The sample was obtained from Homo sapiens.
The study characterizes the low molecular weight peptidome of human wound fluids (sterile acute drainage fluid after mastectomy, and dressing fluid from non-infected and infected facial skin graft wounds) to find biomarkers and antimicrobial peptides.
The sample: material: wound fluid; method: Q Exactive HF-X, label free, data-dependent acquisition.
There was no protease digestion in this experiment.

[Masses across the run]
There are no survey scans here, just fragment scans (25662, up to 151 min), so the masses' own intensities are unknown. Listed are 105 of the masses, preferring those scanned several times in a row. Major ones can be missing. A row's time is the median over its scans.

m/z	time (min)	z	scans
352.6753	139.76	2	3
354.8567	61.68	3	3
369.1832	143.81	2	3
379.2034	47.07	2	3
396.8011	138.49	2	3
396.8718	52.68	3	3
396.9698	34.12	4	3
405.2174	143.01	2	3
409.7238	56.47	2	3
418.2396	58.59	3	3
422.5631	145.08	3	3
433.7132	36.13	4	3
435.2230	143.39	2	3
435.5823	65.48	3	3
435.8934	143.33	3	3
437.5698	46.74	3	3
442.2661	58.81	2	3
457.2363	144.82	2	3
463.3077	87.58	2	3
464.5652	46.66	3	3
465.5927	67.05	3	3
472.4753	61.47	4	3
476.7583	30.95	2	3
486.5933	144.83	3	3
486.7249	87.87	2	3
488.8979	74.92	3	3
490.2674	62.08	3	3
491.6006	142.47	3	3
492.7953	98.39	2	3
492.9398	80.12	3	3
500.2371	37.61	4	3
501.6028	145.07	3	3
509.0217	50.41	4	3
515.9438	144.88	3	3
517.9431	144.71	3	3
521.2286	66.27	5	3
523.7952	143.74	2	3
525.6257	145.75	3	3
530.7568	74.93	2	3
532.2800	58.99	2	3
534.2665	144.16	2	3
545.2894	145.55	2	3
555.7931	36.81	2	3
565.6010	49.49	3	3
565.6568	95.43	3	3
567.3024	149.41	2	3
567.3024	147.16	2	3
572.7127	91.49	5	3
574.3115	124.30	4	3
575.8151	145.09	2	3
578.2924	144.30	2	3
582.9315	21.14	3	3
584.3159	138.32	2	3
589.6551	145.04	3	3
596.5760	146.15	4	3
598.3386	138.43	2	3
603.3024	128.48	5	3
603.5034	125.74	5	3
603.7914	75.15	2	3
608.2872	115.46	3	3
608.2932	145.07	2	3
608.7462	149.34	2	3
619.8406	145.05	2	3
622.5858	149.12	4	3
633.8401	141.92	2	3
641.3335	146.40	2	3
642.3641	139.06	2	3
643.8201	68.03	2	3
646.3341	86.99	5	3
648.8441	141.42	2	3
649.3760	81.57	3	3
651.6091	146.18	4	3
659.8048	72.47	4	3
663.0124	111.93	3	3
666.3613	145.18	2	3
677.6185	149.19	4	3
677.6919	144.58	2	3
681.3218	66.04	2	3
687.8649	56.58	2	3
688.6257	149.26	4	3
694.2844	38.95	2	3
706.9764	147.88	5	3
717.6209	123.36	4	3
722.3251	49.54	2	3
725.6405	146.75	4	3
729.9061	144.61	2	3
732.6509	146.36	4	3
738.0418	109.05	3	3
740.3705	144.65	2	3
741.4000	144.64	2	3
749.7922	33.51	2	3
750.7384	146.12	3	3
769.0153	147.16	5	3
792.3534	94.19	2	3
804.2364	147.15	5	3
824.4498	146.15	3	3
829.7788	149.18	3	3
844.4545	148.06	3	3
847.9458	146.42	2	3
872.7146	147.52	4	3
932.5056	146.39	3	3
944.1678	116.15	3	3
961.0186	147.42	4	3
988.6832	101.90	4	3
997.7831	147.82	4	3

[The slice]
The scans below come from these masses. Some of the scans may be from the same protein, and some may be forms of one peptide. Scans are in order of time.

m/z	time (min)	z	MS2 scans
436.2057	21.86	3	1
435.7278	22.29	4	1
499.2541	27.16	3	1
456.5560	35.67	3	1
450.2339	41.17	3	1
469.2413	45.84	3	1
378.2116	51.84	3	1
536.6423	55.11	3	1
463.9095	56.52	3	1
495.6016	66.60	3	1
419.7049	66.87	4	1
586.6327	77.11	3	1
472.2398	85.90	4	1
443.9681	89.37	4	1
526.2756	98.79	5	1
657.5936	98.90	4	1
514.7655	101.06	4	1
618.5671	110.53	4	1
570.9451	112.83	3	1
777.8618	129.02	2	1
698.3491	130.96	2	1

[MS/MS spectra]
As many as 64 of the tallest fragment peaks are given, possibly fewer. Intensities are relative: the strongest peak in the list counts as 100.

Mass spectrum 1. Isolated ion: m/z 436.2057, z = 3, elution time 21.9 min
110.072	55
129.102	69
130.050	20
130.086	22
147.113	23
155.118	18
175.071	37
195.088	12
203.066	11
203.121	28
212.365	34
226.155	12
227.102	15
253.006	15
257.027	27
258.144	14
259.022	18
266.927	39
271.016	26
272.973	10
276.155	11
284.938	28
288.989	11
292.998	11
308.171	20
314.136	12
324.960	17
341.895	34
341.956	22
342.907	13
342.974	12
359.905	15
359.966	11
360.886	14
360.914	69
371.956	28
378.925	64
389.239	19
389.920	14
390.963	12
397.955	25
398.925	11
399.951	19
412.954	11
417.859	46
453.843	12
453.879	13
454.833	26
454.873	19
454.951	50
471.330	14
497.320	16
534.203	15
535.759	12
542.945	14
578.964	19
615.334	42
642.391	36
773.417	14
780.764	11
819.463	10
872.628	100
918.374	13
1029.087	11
Candidate: DSGHHASPEIEK
Probability: 0.99
Other candidates: none
Peak assignments:
- 147.11: y1 +K
- 276.16: y2 +E
- 389.24: y3 +I
- 615.33: y5 +PE
- 308.17: y5^2
- 203.07: b2 +DS
- 534.20: b5 +GHH
- 918.37: b9
- 129.10: y1-H2O
- 130.09: y1-NH3
- 258.14: y2-H2O
- 175.07: a2
- 110.07: immonium H

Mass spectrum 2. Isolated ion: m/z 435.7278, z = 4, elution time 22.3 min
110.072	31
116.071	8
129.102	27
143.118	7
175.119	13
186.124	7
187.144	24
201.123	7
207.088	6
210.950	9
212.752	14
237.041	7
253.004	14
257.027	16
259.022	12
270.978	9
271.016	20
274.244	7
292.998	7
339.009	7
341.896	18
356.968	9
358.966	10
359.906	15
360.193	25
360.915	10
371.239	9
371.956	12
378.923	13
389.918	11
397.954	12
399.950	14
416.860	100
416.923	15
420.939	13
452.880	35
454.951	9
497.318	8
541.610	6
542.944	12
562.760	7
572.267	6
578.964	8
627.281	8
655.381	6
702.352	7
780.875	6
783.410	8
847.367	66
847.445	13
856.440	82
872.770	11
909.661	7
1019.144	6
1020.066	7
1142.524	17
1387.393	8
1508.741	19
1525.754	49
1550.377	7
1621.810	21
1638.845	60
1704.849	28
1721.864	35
Candidate: TLRVQGNDHSATRER
Probability: 0.99
Other candidates: none
Peak assignments:
- 175.12: y1 +R
- 360.19: y6^2
- 856.44: y7 +H
- 1142.52: y10 +GND
- 1525.75: y13 +RVQ
- 1638.85: y14 +L
- 371.24: b3 +TLR
- 186.12: b3^2
- 655.38: b6 +VQG
- 702.35: y6-NH3
- 562.76: y10-H2O^2
- 627.28: y11-NH3^2
- 1508.74: y13-NH3
- 1621.81: y14-NH3
- 187.14: a2
- 497.32: internal LRVQ
- 110.07: immonium H

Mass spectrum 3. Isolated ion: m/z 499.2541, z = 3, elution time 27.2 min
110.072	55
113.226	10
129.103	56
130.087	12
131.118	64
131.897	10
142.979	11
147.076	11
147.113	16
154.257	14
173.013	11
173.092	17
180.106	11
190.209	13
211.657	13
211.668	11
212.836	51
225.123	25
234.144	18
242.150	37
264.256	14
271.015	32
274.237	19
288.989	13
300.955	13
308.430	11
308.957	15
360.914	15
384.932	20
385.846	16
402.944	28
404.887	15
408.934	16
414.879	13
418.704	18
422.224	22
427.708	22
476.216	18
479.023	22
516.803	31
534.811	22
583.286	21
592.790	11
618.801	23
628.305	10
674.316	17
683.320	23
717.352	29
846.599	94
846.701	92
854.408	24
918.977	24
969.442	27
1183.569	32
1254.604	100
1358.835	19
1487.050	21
Candidate: LQATLDHTGHTSSK
Probability: 0.99
Other candidates: none
Peak assignments:
- 147.11: y1 +K
- 234.14: y2 +S
- 422.22: y4 +TS
- 717.35: y7 +TGH
- 854.41: y8 +H
- 427.71: y8^2
- 969.44: y9 +D
- 1183.57: y11 +TL
- 1254.60: y12 +A
- 242.15: b2 +LQ
- 129.10: y1-H2O
- 130.09: y1-NH3
- 418.70: y8-H2O^2
- 476.22: y9-H2O^2
- 583.29: y11-H2O^2
- 618.80: y12-H2O^2
- 683.32: y13-NH3^2
- 225.12: b2-NH3
- 110.07: immonium H

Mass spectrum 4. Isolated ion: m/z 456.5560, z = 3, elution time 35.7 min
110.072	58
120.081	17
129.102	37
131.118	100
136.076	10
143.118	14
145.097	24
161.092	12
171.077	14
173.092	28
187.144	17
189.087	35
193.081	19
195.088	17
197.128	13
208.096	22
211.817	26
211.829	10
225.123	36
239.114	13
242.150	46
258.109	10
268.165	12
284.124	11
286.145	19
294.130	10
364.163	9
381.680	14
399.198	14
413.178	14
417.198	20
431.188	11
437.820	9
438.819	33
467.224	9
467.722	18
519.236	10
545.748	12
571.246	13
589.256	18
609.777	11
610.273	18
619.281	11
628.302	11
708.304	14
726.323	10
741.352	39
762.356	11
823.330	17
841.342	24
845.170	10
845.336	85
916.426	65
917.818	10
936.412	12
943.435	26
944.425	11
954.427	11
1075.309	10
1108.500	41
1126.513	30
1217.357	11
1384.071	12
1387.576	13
Compared with scan 3, this peptide measures about 128.09 Da lighter. Shared peaks include scan 3's b2. Moved by the same mass: scan 3's y4 to 294.13 (y3 here), y7 to 589.26 (y6 here), y8 to 726.32 (y7 here), y9 to 841.34 (y8 here), y12 to 1126.51 (y11 here).
Candidate: LQATLDHTGHTSS
Probability: 0.99
Other candidates: none
Peak assignments:
- 193.08: y2 +SS
- 294.13: y3 +T
- 431.19: y4 +H
- 589.26: y6 +TG
- 726.32: y7 +H
- 841.34: y8 +D
- 954.43: y9 +L
- 1126.51: y11 +AT
- 242.15: b2 +LQ
- 413.18: y4-H2O
- 571.25: y6-H2O
- 708.30: y7-H2O
- 823.33: y8-H2O
- 936.41: y9-H2O
- 519.24: y10-H2O^2
- 1108.50: y11-H2O
- 619.28: y12-NH3^2
- 225.12: b2-NH3
- 467.22: internal TLDH
- 110.07: immonium H

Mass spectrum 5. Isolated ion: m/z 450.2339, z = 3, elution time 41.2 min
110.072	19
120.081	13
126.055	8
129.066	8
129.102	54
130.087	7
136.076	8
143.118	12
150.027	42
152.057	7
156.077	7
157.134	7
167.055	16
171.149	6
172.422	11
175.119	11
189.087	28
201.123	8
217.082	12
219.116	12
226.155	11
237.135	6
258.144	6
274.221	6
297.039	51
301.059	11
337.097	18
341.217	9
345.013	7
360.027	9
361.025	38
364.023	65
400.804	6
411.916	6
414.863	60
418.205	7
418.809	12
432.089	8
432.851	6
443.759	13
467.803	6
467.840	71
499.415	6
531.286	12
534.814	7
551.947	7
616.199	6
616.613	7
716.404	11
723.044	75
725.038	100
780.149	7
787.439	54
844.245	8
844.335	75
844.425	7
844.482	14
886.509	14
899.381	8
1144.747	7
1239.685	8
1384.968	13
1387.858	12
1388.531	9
Candidate: SEM[+15.9949]VVAGKLQDR
Probability: 0.90
Other candidates: none
Peak assignments:
- 175.12: y1 +R
- 418.21: y3 +QD
- 531.29: y4 +L
- 716.40: y6 +GK
- 787.44: y7 +A
- 886.51: y8 +V
- 443.76: y8^2
- 217.08: b2 +SE
- 189.09: a2

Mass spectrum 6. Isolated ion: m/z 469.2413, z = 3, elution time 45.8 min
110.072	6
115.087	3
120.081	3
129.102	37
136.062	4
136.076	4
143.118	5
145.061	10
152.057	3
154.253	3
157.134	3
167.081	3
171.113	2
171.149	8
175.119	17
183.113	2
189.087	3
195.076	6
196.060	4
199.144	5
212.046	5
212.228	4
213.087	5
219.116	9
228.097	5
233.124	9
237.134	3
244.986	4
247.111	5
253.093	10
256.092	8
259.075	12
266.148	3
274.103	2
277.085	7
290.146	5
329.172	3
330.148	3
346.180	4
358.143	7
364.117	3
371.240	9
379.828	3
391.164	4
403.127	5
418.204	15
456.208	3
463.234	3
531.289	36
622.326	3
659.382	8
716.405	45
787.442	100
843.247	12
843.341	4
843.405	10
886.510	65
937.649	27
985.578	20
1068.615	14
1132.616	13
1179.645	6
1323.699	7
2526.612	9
Against scan 5, the neutral mass is about 57.02 Da heavier. The peaks in common include that scan's y1, y3, y4, y6, y7 and y8. Shifted by that mass: scan 5's b2 to 274.10 (b3 here).
Candidate: GSEM[+15.9949]VVAGKLQDR
Probability: 0.99
Other candidates: none
Peak assignments:
- 175.12: y1 +R
- 290.15: y2 +D
- 418.20: y3 +Q
- 531.29: y4 +L
- 266.15: y4^2
- 659.38: y5 +K
- 716.41: y6 +G
- 787.44: y7 +A
- 886.51: y8 +V
- 985.58: y9 +V
- 1132.62: y10 +M[+15.9949]
- 145.06: b2 +GS
- 274.10: b3 +E
- 1068.62: y10-CH4SO
- 622.33: y11-H2O^2
- 256.09: b3-H2O
- 403.13: b4-H2O
- 456.21: b5-CH4SO
- 463.23: precursor-H2O^3
- 143.12: internal VA-CO
- 171.11: internal VA
- 171.15: internal VV-CO
- 199.14: internal VV
- 219.12: internal M[+15.9949]V-CO
- 247.11: internal M[+15.9949]V
- 259.08: internal EM[+15.9949]-H2O
- 277.09: internal EM[+15.9949]
- 346.18: internal M[+15.9949]VV
- 364.12: internal SEM[+15.9949]

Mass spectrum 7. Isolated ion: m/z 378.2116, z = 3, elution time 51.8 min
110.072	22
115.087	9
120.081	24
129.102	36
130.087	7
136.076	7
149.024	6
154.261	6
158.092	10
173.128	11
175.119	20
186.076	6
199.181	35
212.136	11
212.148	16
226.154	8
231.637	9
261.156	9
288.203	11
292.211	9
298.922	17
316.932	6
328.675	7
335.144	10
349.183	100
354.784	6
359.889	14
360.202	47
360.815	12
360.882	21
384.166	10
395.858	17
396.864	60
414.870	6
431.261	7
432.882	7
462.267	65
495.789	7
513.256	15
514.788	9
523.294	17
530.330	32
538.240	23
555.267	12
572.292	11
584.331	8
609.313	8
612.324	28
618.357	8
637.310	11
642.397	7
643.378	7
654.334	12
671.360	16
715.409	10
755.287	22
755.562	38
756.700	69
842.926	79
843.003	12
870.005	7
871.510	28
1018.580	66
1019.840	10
Candidate: NFRPGVLSSR
Probability: 0.99
Other candidates: none
Peak assignments:
- 175.12: y1 +R
- 349.18: y3 +SS
- 462.27: y4 +L
- 231.64: y4^2
- 618.36: y6 +GV
- 715.41: y7 +P
- 871.51: y8 +R
- 1018.58: y9 +F
- 572.29: b5
- 671.36: b6 +V
- 158.09: y1-NH3
- 555.27: b5-NH3
- 654.33: b6-NH3
- 120.08: immonium F

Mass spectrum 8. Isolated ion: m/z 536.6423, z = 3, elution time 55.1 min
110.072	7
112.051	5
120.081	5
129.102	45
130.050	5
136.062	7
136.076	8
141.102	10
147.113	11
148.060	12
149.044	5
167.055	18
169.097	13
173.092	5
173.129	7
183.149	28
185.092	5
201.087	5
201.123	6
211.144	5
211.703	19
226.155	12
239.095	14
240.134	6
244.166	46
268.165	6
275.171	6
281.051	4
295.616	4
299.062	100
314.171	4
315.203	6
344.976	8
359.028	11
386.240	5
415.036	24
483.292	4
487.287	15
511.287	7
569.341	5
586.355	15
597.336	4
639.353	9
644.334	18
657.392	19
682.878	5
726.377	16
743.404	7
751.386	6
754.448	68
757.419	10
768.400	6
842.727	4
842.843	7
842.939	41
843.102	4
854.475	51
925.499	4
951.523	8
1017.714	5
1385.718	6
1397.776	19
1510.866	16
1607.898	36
Candidate: PITREEKPAVTAAPK
Probability: 0.99
Other candidates: none
Peak assignments:
- 147.11: y1 +K
- 244.17: y2 +P
- 315.20: y3 +A
- 386.24: y4 +A
- 487.29: y5 +T
- 586.36: y6 +V
- 657.39: y7 +A
- 754.45: y8 +P
- 1397.78: y13
- 1510.87: y14 +I
- 211.14: b2 +PI
- 597.34: b5 +TRE
- 726.38: b6 +E
- 854.48: b7 +K
- 951.52: b8 +P
- 682.88: b13^2
- 129.10: y1-H2O
- 226.16: y2-H2O
- 183.15: a2
- 569.34: a5
- 240.13: internal AAP
- 268.17: internal PAV
- 511.29: internal PAVTAA

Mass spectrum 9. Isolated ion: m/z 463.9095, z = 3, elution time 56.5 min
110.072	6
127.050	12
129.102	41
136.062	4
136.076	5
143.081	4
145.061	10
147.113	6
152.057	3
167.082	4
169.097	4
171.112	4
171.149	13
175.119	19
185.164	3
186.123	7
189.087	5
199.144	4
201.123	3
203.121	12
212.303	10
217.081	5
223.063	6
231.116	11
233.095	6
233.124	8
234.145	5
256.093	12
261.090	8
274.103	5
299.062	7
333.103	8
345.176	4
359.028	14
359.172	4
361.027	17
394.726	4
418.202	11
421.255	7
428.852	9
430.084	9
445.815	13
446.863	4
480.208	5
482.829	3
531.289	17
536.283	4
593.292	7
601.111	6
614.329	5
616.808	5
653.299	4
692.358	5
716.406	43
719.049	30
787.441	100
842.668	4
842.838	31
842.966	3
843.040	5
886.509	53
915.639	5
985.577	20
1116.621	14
Against scan 6, this peptide measures about 16.00 Da lighter. Shared peaks include scan 6's b3, y1, y3, y4, y6, y7, y8 and y9. Moved by the same mass: scan 6's y10 to 1116.62.
Candidate: GSEMVVAGKLQDR
Probability: 0.99
Other candidates: none
Peak assignments:
- 175.12: y1 +R
- 418.20: y3 +QD
- 531.29: y4 +L
- 716.41: y6 +GK
- 787.44: y7 +A
- 886.51: y8 +V
- 985.58: y9 +V
- 1116.62: y10 +M
- 145.06: b2 +GS
- 274.10: b3 +E
- 614.33: y11-H2O^2
- 127.05: b2-H2O
- 256.09: b3-H2O
- 171.11: internal VA
- 171.15: internal VV-CO
- 186.12: internal GK
- 189.09: internal SE-CO
- 199.14: internal VV
- 203.12: internal MV-CO
- 217.08: internal SE
- 231.12: internal MV
- 233.10: internal EM-CO
- 261.09: internal EM

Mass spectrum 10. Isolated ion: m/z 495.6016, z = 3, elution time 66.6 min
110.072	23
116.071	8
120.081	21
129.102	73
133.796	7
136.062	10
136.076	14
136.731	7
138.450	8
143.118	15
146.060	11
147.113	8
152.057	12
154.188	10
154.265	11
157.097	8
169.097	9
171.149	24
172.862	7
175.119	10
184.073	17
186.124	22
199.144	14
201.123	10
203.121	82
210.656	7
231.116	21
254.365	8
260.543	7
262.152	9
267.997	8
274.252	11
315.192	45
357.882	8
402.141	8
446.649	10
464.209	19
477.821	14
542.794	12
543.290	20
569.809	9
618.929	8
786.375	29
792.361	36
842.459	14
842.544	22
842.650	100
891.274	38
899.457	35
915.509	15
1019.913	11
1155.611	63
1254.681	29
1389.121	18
Candidate: MVVAGKLQDRGPDV
Probability: 0.90
Other candidates: none
Peak assignments:
- 543.29: y5
- 786.38: y7 +QD
- 899.46: y8 +L
- 542.79: y10^2 +GK
- 1254.68: y12 +VA
- 231.12: b2 +MV
- 569.81: b11-NH3^2
- 203.12: a2

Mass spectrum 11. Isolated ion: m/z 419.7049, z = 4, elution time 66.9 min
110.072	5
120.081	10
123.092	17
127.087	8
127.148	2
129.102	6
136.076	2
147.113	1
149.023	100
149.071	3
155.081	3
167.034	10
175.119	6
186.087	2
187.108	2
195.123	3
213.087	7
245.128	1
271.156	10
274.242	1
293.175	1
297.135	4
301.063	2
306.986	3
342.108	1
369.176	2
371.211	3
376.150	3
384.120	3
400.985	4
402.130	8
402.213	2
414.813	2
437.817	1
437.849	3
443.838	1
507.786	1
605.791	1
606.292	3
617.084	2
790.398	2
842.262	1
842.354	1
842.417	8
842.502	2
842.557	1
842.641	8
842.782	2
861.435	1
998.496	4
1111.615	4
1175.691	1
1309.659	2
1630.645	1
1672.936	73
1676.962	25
Candidate: GPPDVPDHAAYHPFR
Probability: 0.90
Other candidates: none
Peak assignments:
- 175.12: y1 +R
- 790.40: y6
- 861.44: y7 +A
- 998.50: y8 +H
- 605.79: y10^2 +PD
- 155.08: b2 +GP
- 402.21: y3-NH3
- 127.09: a2
- 110.07: immonium H
- 120.08: immonium F
- 136.08: immonium Y

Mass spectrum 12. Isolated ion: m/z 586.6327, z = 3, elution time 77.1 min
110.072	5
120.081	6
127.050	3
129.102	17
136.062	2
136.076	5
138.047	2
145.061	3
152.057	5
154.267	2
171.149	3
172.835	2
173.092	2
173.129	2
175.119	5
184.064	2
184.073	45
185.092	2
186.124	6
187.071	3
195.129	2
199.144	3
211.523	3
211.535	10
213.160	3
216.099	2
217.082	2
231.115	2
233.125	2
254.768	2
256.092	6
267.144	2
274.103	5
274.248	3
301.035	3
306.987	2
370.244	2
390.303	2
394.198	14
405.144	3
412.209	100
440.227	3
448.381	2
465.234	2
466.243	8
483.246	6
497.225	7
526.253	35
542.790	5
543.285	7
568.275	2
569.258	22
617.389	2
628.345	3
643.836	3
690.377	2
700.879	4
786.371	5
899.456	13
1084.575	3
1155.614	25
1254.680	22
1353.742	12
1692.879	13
Compared with scan 10, this peptide measures about 273.09 Da heavier. The peaks in common include scan 10's y5, y7, y8, y10^2 and y12.
Candidate: GSEMVVAGKLQDRGPDV
Probability: 0.99
Other candidates: none
Peak assignments:
- 543.29: y5
- 786.37: y7 +QD
- 899.46: y8 +L
- 1084.58: y10 +GK
- 542.79: y10^2
- 1155.61: y11 +A
- 1254.68: y12 +V
- 1353.74: y13 +V
- 145.06: b2 +GS
- 274.10: b3 +E
- 405.14: b4 +M
- 526.25: y5-NH3
- 127.05: b2-H2O
- 256.09: b3-H2O
- 370.24: internal KLQ

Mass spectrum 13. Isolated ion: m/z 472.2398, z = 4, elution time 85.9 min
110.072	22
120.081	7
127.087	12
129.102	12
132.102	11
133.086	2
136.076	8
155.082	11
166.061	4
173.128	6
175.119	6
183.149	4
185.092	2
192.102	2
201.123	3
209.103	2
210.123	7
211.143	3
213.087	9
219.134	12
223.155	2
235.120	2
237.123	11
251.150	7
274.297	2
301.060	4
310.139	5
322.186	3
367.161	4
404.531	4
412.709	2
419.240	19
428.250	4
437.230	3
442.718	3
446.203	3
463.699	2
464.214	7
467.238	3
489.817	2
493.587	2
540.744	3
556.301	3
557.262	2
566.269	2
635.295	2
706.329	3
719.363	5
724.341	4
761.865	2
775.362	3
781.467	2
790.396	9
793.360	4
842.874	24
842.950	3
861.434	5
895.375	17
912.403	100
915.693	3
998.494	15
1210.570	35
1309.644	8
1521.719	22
Relative to scan 11, this peptide measures about 210.14 Da heavier. Shared peaks include that scan's y1, y6, y7 and y8.
Candidate: LPGPPDVPDHAAYHPFR
Probability: 0.99
Other candidates: none
Peak assignments:
- 175.12: y1 +R
- 322.19: y2 +F
- 419.24: y3 +P
- 210.12: y3^2
- 556.30: y4 +H
- 719.36: y5 +Y
- 790.40: y6 +A
- 861.43: y7 +A
- 998.49: y8 +H
- 557.26: y9^2 +D
- 1210.57: y10 +P
- 1309.64: y11 +V
- 1521.72: y13 +PD
- 211.14: b2 +LP
- 183.15: a2
- 310.14: internal PPD
- 367.16: internal GPPD
- 464.21: internal PGPPD
- 110.07: immonium H
- 120.08: immonium F
- 136.08: immonium Y

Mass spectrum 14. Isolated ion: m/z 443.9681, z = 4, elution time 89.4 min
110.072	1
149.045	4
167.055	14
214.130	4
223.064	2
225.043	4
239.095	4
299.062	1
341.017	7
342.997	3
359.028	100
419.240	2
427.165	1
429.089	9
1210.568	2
Candidate: PGPPDVPDHAAYHPFR
Probability: 0.60
Other candidates: anything else - 0.40
Peak assignments:
- 419.24: y3 +PFR
- 1210.57: y10
- 110.07: immonium H

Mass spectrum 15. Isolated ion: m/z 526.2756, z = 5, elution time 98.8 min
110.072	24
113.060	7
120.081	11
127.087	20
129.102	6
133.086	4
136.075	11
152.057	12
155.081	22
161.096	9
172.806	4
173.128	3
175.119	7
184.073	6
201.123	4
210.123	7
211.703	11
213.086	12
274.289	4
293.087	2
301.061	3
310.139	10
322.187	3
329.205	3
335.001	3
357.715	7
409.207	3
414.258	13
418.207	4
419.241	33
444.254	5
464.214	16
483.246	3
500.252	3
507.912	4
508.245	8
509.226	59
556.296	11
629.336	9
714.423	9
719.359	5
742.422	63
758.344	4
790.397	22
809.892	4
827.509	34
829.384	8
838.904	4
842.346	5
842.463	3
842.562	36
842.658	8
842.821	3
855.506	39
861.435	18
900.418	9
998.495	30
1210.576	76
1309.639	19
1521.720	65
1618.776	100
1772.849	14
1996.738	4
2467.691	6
Against scan 13, this peptide measures about 741.41 Da heavier. Recurring here: that scan's y4, y5, y6, y7, y8, y10, y11 and y13.
Candidate: LSSRQLGLPGPPDVPDHAAYHPFR
Probability: 0.98
Other candidates: none
Peak assignments:
- 175.12: y1 +R
- 322.19: y2 +F
- 419.24: y3 +P
- 210.12: y3^2
- 556.30: y4 +H
- 719.36: y5 +Y
- 790.40: y6 +A
- 861.44: y7 +A
- 998.50: y8 +H
- 1210.58: y10 +PD
- 1309.64: y11 +V
- 1521.72: y13 +PD
- 507.91: y13^3
- 1618.78: y14 +P
- 809.89: y14^2
- 1772.85: y16 +PG
- 201.12: b2 +LS
- 444.25: b4 +SR
- 742.42: b7 +QLG
- 855.51: b8 +L
- 173.13: a2
- 714.42: a7
- 827.51: a8
- 127.09: internal PG-CO
- 155.08: internal PG
- 213.09: internal PD
- 310.14: internal PPD
- 409.21: internal PPDV
- 464.21: internal PGPPD
- 110.07: immonium H
- 120.08: immonium F
- 136.08: immonium Y

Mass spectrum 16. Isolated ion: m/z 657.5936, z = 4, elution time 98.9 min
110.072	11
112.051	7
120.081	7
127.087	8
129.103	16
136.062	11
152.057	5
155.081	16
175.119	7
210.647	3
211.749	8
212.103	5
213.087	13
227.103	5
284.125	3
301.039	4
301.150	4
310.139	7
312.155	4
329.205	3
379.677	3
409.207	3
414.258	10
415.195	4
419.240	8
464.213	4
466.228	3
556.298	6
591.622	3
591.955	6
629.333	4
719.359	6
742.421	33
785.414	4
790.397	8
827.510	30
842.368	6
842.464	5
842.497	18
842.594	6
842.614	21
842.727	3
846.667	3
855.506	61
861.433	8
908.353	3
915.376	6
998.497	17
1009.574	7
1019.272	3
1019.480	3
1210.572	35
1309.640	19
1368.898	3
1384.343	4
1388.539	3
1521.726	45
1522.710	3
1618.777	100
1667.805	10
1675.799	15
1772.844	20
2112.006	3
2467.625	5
Same neutral mass as scan 15, at another charge and at about the same time. The peaks in common include that scan's y6, y7, y8, y10, y11, y13, y14 and y16.
Candidate: LSSRQLGLPGPPDVPDHAAYHPFR
Probability: 0.99
Other candidates: none
Peak assignments:
- 175.12: y1 +R
- 419.24: y3 +PF
- 556.30: y4 +H
- 719.36: y5 +Y
- 790.40: y6 +A
- 861.43: y7 +A
- 998.50: y8 +H
- 1210.57: y10 +PD
- 1309.64: y11 +V
- 1521.73: y13 +PD
- 1618.78: y14 +P
- 1675.80: y15 +G
- 1772.84: y16 +P
- 591.62: y16^3
- 742.42: b7
- 855.51: b8 +L
- 1009.57: b10 +PG
- 827.51: a8
- 127.09: internal PG-CO
- 155.08: internal PG
- 213.09: internal PD
- 310.14: internal PPD
- 312.16: internal PDV
- 409.21: internal PPDV
- 464.21: internal PGPPD
- 110.07: immonium H
- 120.08: immonium F

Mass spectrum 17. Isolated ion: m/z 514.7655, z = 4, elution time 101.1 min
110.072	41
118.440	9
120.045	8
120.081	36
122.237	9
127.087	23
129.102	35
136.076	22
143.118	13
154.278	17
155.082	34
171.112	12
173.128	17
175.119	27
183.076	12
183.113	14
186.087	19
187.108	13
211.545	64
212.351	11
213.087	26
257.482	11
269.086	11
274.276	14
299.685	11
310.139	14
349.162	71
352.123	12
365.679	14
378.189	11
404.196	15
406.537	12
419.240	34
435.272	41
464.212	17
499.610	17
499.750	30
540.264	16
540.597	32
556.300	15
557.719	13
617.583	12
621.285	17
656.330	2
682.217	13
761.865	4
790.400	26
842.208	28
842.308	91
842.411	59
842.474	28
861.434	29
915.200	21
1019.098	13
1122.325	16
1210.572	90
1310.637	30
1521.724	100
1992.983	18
Relative to scan 13, this peptide measures about 170.10 Da heavier. Recurring here: scan 13's y1, y3, y4, y6, y7, y10 and y13.
Candidate: LGLPGPPDVPDHAAYHPFR
Probability: 0.99
Other candidates: none
Peak assignments:
- 175.12: y1 +R
- 419.24: y3 +PF
- 556.30: y4 +H
- 790.40: y6 +AY
- 861.43: y7 +A
- 499.75: y8^2 +H
- 1210.57: y10 +PD
- 404.20: y10^3
- 1521.72: y13 +PDV
- 540.26: y14^3 +P
- 171.11: b2 +LG
- 143.12: a2
- 310.14: internal PPD
- 464.21: internal PGPPD
- 621.29: internal PPDVPD
- 110.07: immonium H
- 120.08: immonium F
- 136.08: immonium Y

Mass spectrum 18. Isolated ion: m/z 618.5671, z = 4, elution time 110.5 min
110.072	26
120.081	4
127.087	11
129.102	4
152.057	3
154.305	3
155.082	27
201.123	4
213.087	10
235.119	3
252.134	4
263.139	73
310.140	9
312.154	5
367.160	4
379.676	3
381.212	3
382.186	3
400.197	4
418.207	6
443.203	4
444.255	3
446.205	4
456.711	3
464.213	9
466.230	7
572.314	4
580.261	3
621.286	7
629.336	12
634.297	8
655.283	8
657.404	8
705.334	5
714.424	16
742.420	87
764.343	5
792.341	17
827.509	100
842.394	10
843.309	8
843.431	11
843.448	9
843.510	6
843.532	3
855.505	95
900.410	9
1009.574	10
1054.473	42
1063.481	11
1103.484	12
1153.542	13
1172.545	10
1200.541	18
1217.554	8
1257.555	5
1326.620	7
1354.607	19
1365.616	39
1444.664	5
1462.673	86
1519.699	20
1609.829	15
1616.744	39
Relative to scan 15, this peptide measures about 156.10 Da lighter. Shared peaks include that scan's b2, b4, b7 and b8. Moved by the same mass: that scan's y3 to 263.14 (y2 here), y4 to 400.20 (y3 here), y6 to 634.30 (y5 here), y7 to 705.33 (y6 here), y8 to 842.39 (y7 here).
Candidate: LSSRQLGLPGPPDVPDHAAYHPF
Probability: 0.98
Other candidates: none
Peak assignments:
- 263.14: y2 +PF
- 400.20: y3 +H
- 634.30: y5 +AY
- 705.33: y6 +A
- 842.39: y7 +H
- 1054.47: y9 +PD
- 1153.54: y10 +V
- 1365.62: y12 +PD
- 1462.67: y13 +P
- 1519.70: y14 +G
- 1616.74: y15 +P
- 201.12: b2 +LS
- 444.26: b4 +SR
- 572.31: b5 +Q
- 742.42: b7 +LG
- 855.51: b8 +L
- 1009.57: b10 +PG
- 382.19: y3-H2O
- 1444.66: y13-H2O
- 714.42: a7
- 827.51: a8
- 127.09: internal PG-CO
- 155.08: internal PG
- 213.09: internal PD
- 235.12: internal HP
- 252.13: internal PGP
- 310.14: internal PPD
- 312.15: internal PDV
- 367.16: internal GPPD
- 443.20: internal HAAY
- 464.21: internal PGPPD
- 621.29: internal PPDVPD
- 655.28: internal PDHAAY
- 110.07: immonium H
- 120.08: immonium F

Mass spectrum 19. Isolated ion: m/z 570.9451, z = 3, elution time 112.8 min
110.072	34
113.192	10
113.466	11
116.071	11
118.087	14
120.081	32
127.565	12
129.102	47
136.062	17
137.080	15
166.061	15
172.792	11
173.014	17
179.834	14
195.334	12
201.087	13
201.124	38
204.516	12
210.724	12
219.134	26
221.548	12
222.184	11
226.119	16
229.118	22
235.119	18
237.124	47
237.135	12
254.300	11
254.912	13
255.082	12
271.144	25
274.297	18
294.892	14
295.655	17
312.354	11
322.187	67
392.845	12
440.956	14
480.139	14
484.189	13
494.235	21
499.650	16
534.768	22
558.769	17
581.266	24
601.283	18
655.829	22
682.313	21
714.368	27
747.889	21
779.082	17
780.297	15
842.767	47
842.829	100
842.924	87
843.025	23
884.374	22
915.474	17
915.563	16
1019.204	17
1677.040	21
Candidate: DLEKDIISDTSGDFR
Probability: 0.99
Other candidates: none
Peak assignments:
- 322.19: y2 +FR
- 494.24: y4 +GD
- 581.27: y5 +S
- 682.31: y6 +T
- 884.37: y8 +SD
- 229.12: b2 +DL
- 601.28: b5 +EKD
- 714.37: b6 +I
- 235.12: b4-NH3^2
- 201.12: a2
- 120.08: immonium F

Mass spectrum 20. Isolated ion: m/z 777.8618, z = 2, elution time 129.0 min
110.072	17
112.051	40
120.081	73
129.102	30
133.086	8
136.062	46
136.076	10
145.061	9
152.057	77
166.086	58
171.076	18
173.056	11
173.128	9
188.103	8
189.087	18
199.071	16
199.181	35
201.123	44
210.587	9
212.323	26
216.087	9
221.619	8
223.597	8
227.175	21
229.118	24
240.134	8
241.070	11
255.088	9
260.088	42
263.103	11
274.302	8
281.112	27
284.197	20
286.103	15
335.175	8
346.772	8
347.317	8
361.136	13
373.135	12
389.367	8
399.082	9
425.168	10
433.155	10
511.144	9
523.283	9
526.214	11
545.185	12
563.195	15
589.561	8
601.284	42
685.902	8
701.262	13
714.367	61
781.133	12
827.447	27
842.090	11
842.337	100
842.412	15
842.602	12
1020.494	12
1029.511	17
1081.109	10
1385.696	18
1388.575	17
Against scan 19, this peptide measures about 156.10 Da lighter. The peaks in common include scan 19's b2, b5 and b6. Moved by the same mass: scan 19's y2 to 166.09 (y1 here), y5 to 425.17 (y4 here), y6 to 526.21 (y5 here).
Candidate: DLEKDIISDTSGDF
Probability: 0.99
Other candidates: none
Peak assignments:
- 166.09: y1 +F
- 281.11: y2 +D
- 425.17: y4 +SG
- 526.21: y5 +T
- 229.12: b2 +DL
- 601.28: b5 +EKD
- 714.37: b6 +I
- 827.45: b7 +I
- 1029.51: b9 +SD
- 263.10: y2-H2O
- 201.12: a2
- 260.09: internal SGD
- 361.14: internal DTSG
- 120.08: immonium F

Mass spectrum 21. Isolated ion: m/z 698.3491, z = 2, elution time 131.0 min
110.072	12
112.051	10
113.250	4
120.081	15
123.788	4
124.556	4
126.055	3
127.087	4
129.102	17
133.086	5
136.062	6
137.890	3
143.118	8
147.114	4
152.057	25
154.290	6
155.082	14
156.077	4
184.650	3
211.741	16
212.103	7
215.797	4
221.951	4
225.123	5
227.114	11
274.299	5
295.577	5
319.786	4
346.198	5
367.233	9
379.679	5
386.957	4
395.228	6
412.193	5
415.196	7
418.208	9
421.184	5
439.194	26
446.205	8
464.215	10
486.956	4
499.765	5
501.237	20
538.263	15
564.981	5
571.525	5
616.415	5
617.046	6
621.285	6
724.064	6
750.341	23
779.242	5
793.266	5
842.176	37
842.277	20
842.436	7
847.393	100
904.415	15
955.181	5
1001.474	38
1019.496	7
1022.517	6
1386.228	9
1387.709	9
Candidate: [-17.0265]-QLGLPGPPDVPDHA
Probability: 0.99
Other candidates: none
Peak assignments:
- 227.11: y2 +HA
- 439.19: y4 +PD
- 538.26: y5 +V
- 750.34: y7 +PD
- 847.39: y8 +P
- 904.42: y9 +G
- 1001.47: y10 +P
- 501.24: y10^2
- 225.12: b2 +[-17.0265]-QL
- 395.23: b4 +GL
- 421.18: y4-H2O
- 415.20: y8-H2O^2
- 367.23: a4
- 127.09: internal PG-CO
- 155.08: internal PG
- 464.22: internal PGPPD
- 621.29: internal PPDVPD
- 110.07: immonium H

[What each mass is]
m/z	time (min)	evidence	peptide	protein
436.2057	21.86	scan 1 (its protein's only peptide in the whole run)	DSGHHASPEIEK	SPTA1 (rests on one peptide)
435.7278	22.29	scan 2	TLRVQGNDHSATRER	ITIH4
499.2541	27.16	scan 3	LQATLDHTGHTSSK	PI16
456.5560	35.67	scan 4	LQATLDHTGHTSS	PI16
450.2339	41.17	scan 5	SEM[+15.9949]VVAGKLQDR	ITIH4
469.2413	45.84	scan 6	GSEM[+15.9949]VVAGKLQDR	ITIH4
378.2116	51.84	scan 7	NFRPGVLSSR	ITIH4
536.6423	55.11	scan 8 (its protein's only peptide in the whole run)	PITREEKPAVTAAPK	CRYAB (rests on one peptide)
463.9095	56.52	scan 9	GSEMVVAGKLQDR	ITIH4
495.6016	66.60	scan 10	MVVAGKLQDRGPDV	ITIH4
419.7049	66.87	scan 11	GPPDVPDHAAYHPFR	ITIH4
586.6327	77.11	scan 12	GSEMVVAGKLQDRGPDV	ITIH4
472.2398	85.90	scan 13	LPGPPDVPDHAAYHPFR	ITIH4
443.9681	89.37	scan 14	PGPPDVPDHAAYHPFR (uncertain)	ITIH4, if the peptide is right
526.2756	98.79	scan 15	LSSRQLGLPGPPDVPDHAAYHPFR	ITIH4
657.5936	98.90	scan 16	LSSRQLGLPGPPDVPDHAAYHPFR	ITIH4
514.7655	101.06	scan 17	LGLPGPPDVPDHAAYHPFR	ITIH4
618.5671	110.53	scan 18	LSSRQLGLPGPPDVPDHAAYHPF	ITIH4
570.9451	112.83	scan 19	DLEKDIISDTSGDFR	ANXA2 (or a close relative)
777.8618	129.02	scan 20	DLEKDIISDTSGDF	ANXA2 (or a close relative)
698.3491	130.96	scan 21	[-17.0265]-QLGLPGPPDVPDHA	ITIH4

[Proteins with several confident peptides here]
- Scans 2, 5, 6, 7, 9, 10, 11, 12, 13, 15, 16, 17, 18 and 21: 12 peptides of Inter-alpha-trypsin inhibitor heavy chain H4 (ITIH4, Q14624). These scans cover residues 488-504, 659-688 and 896-910 of its 930 residues. Scan 14 may belong here too.
- Scans 3 and 4: 2 peptides of Peptidase inhibitor 16 (PI16, Q6UXB8). These scans cover residues 383-396 of its 463 residues.
- Scans 19 and 20: 2 peptides of Annexin A2 (ANXA2, P07355). These scans cover residues 154-168 of its 339 residues. Each could also come from a close relative.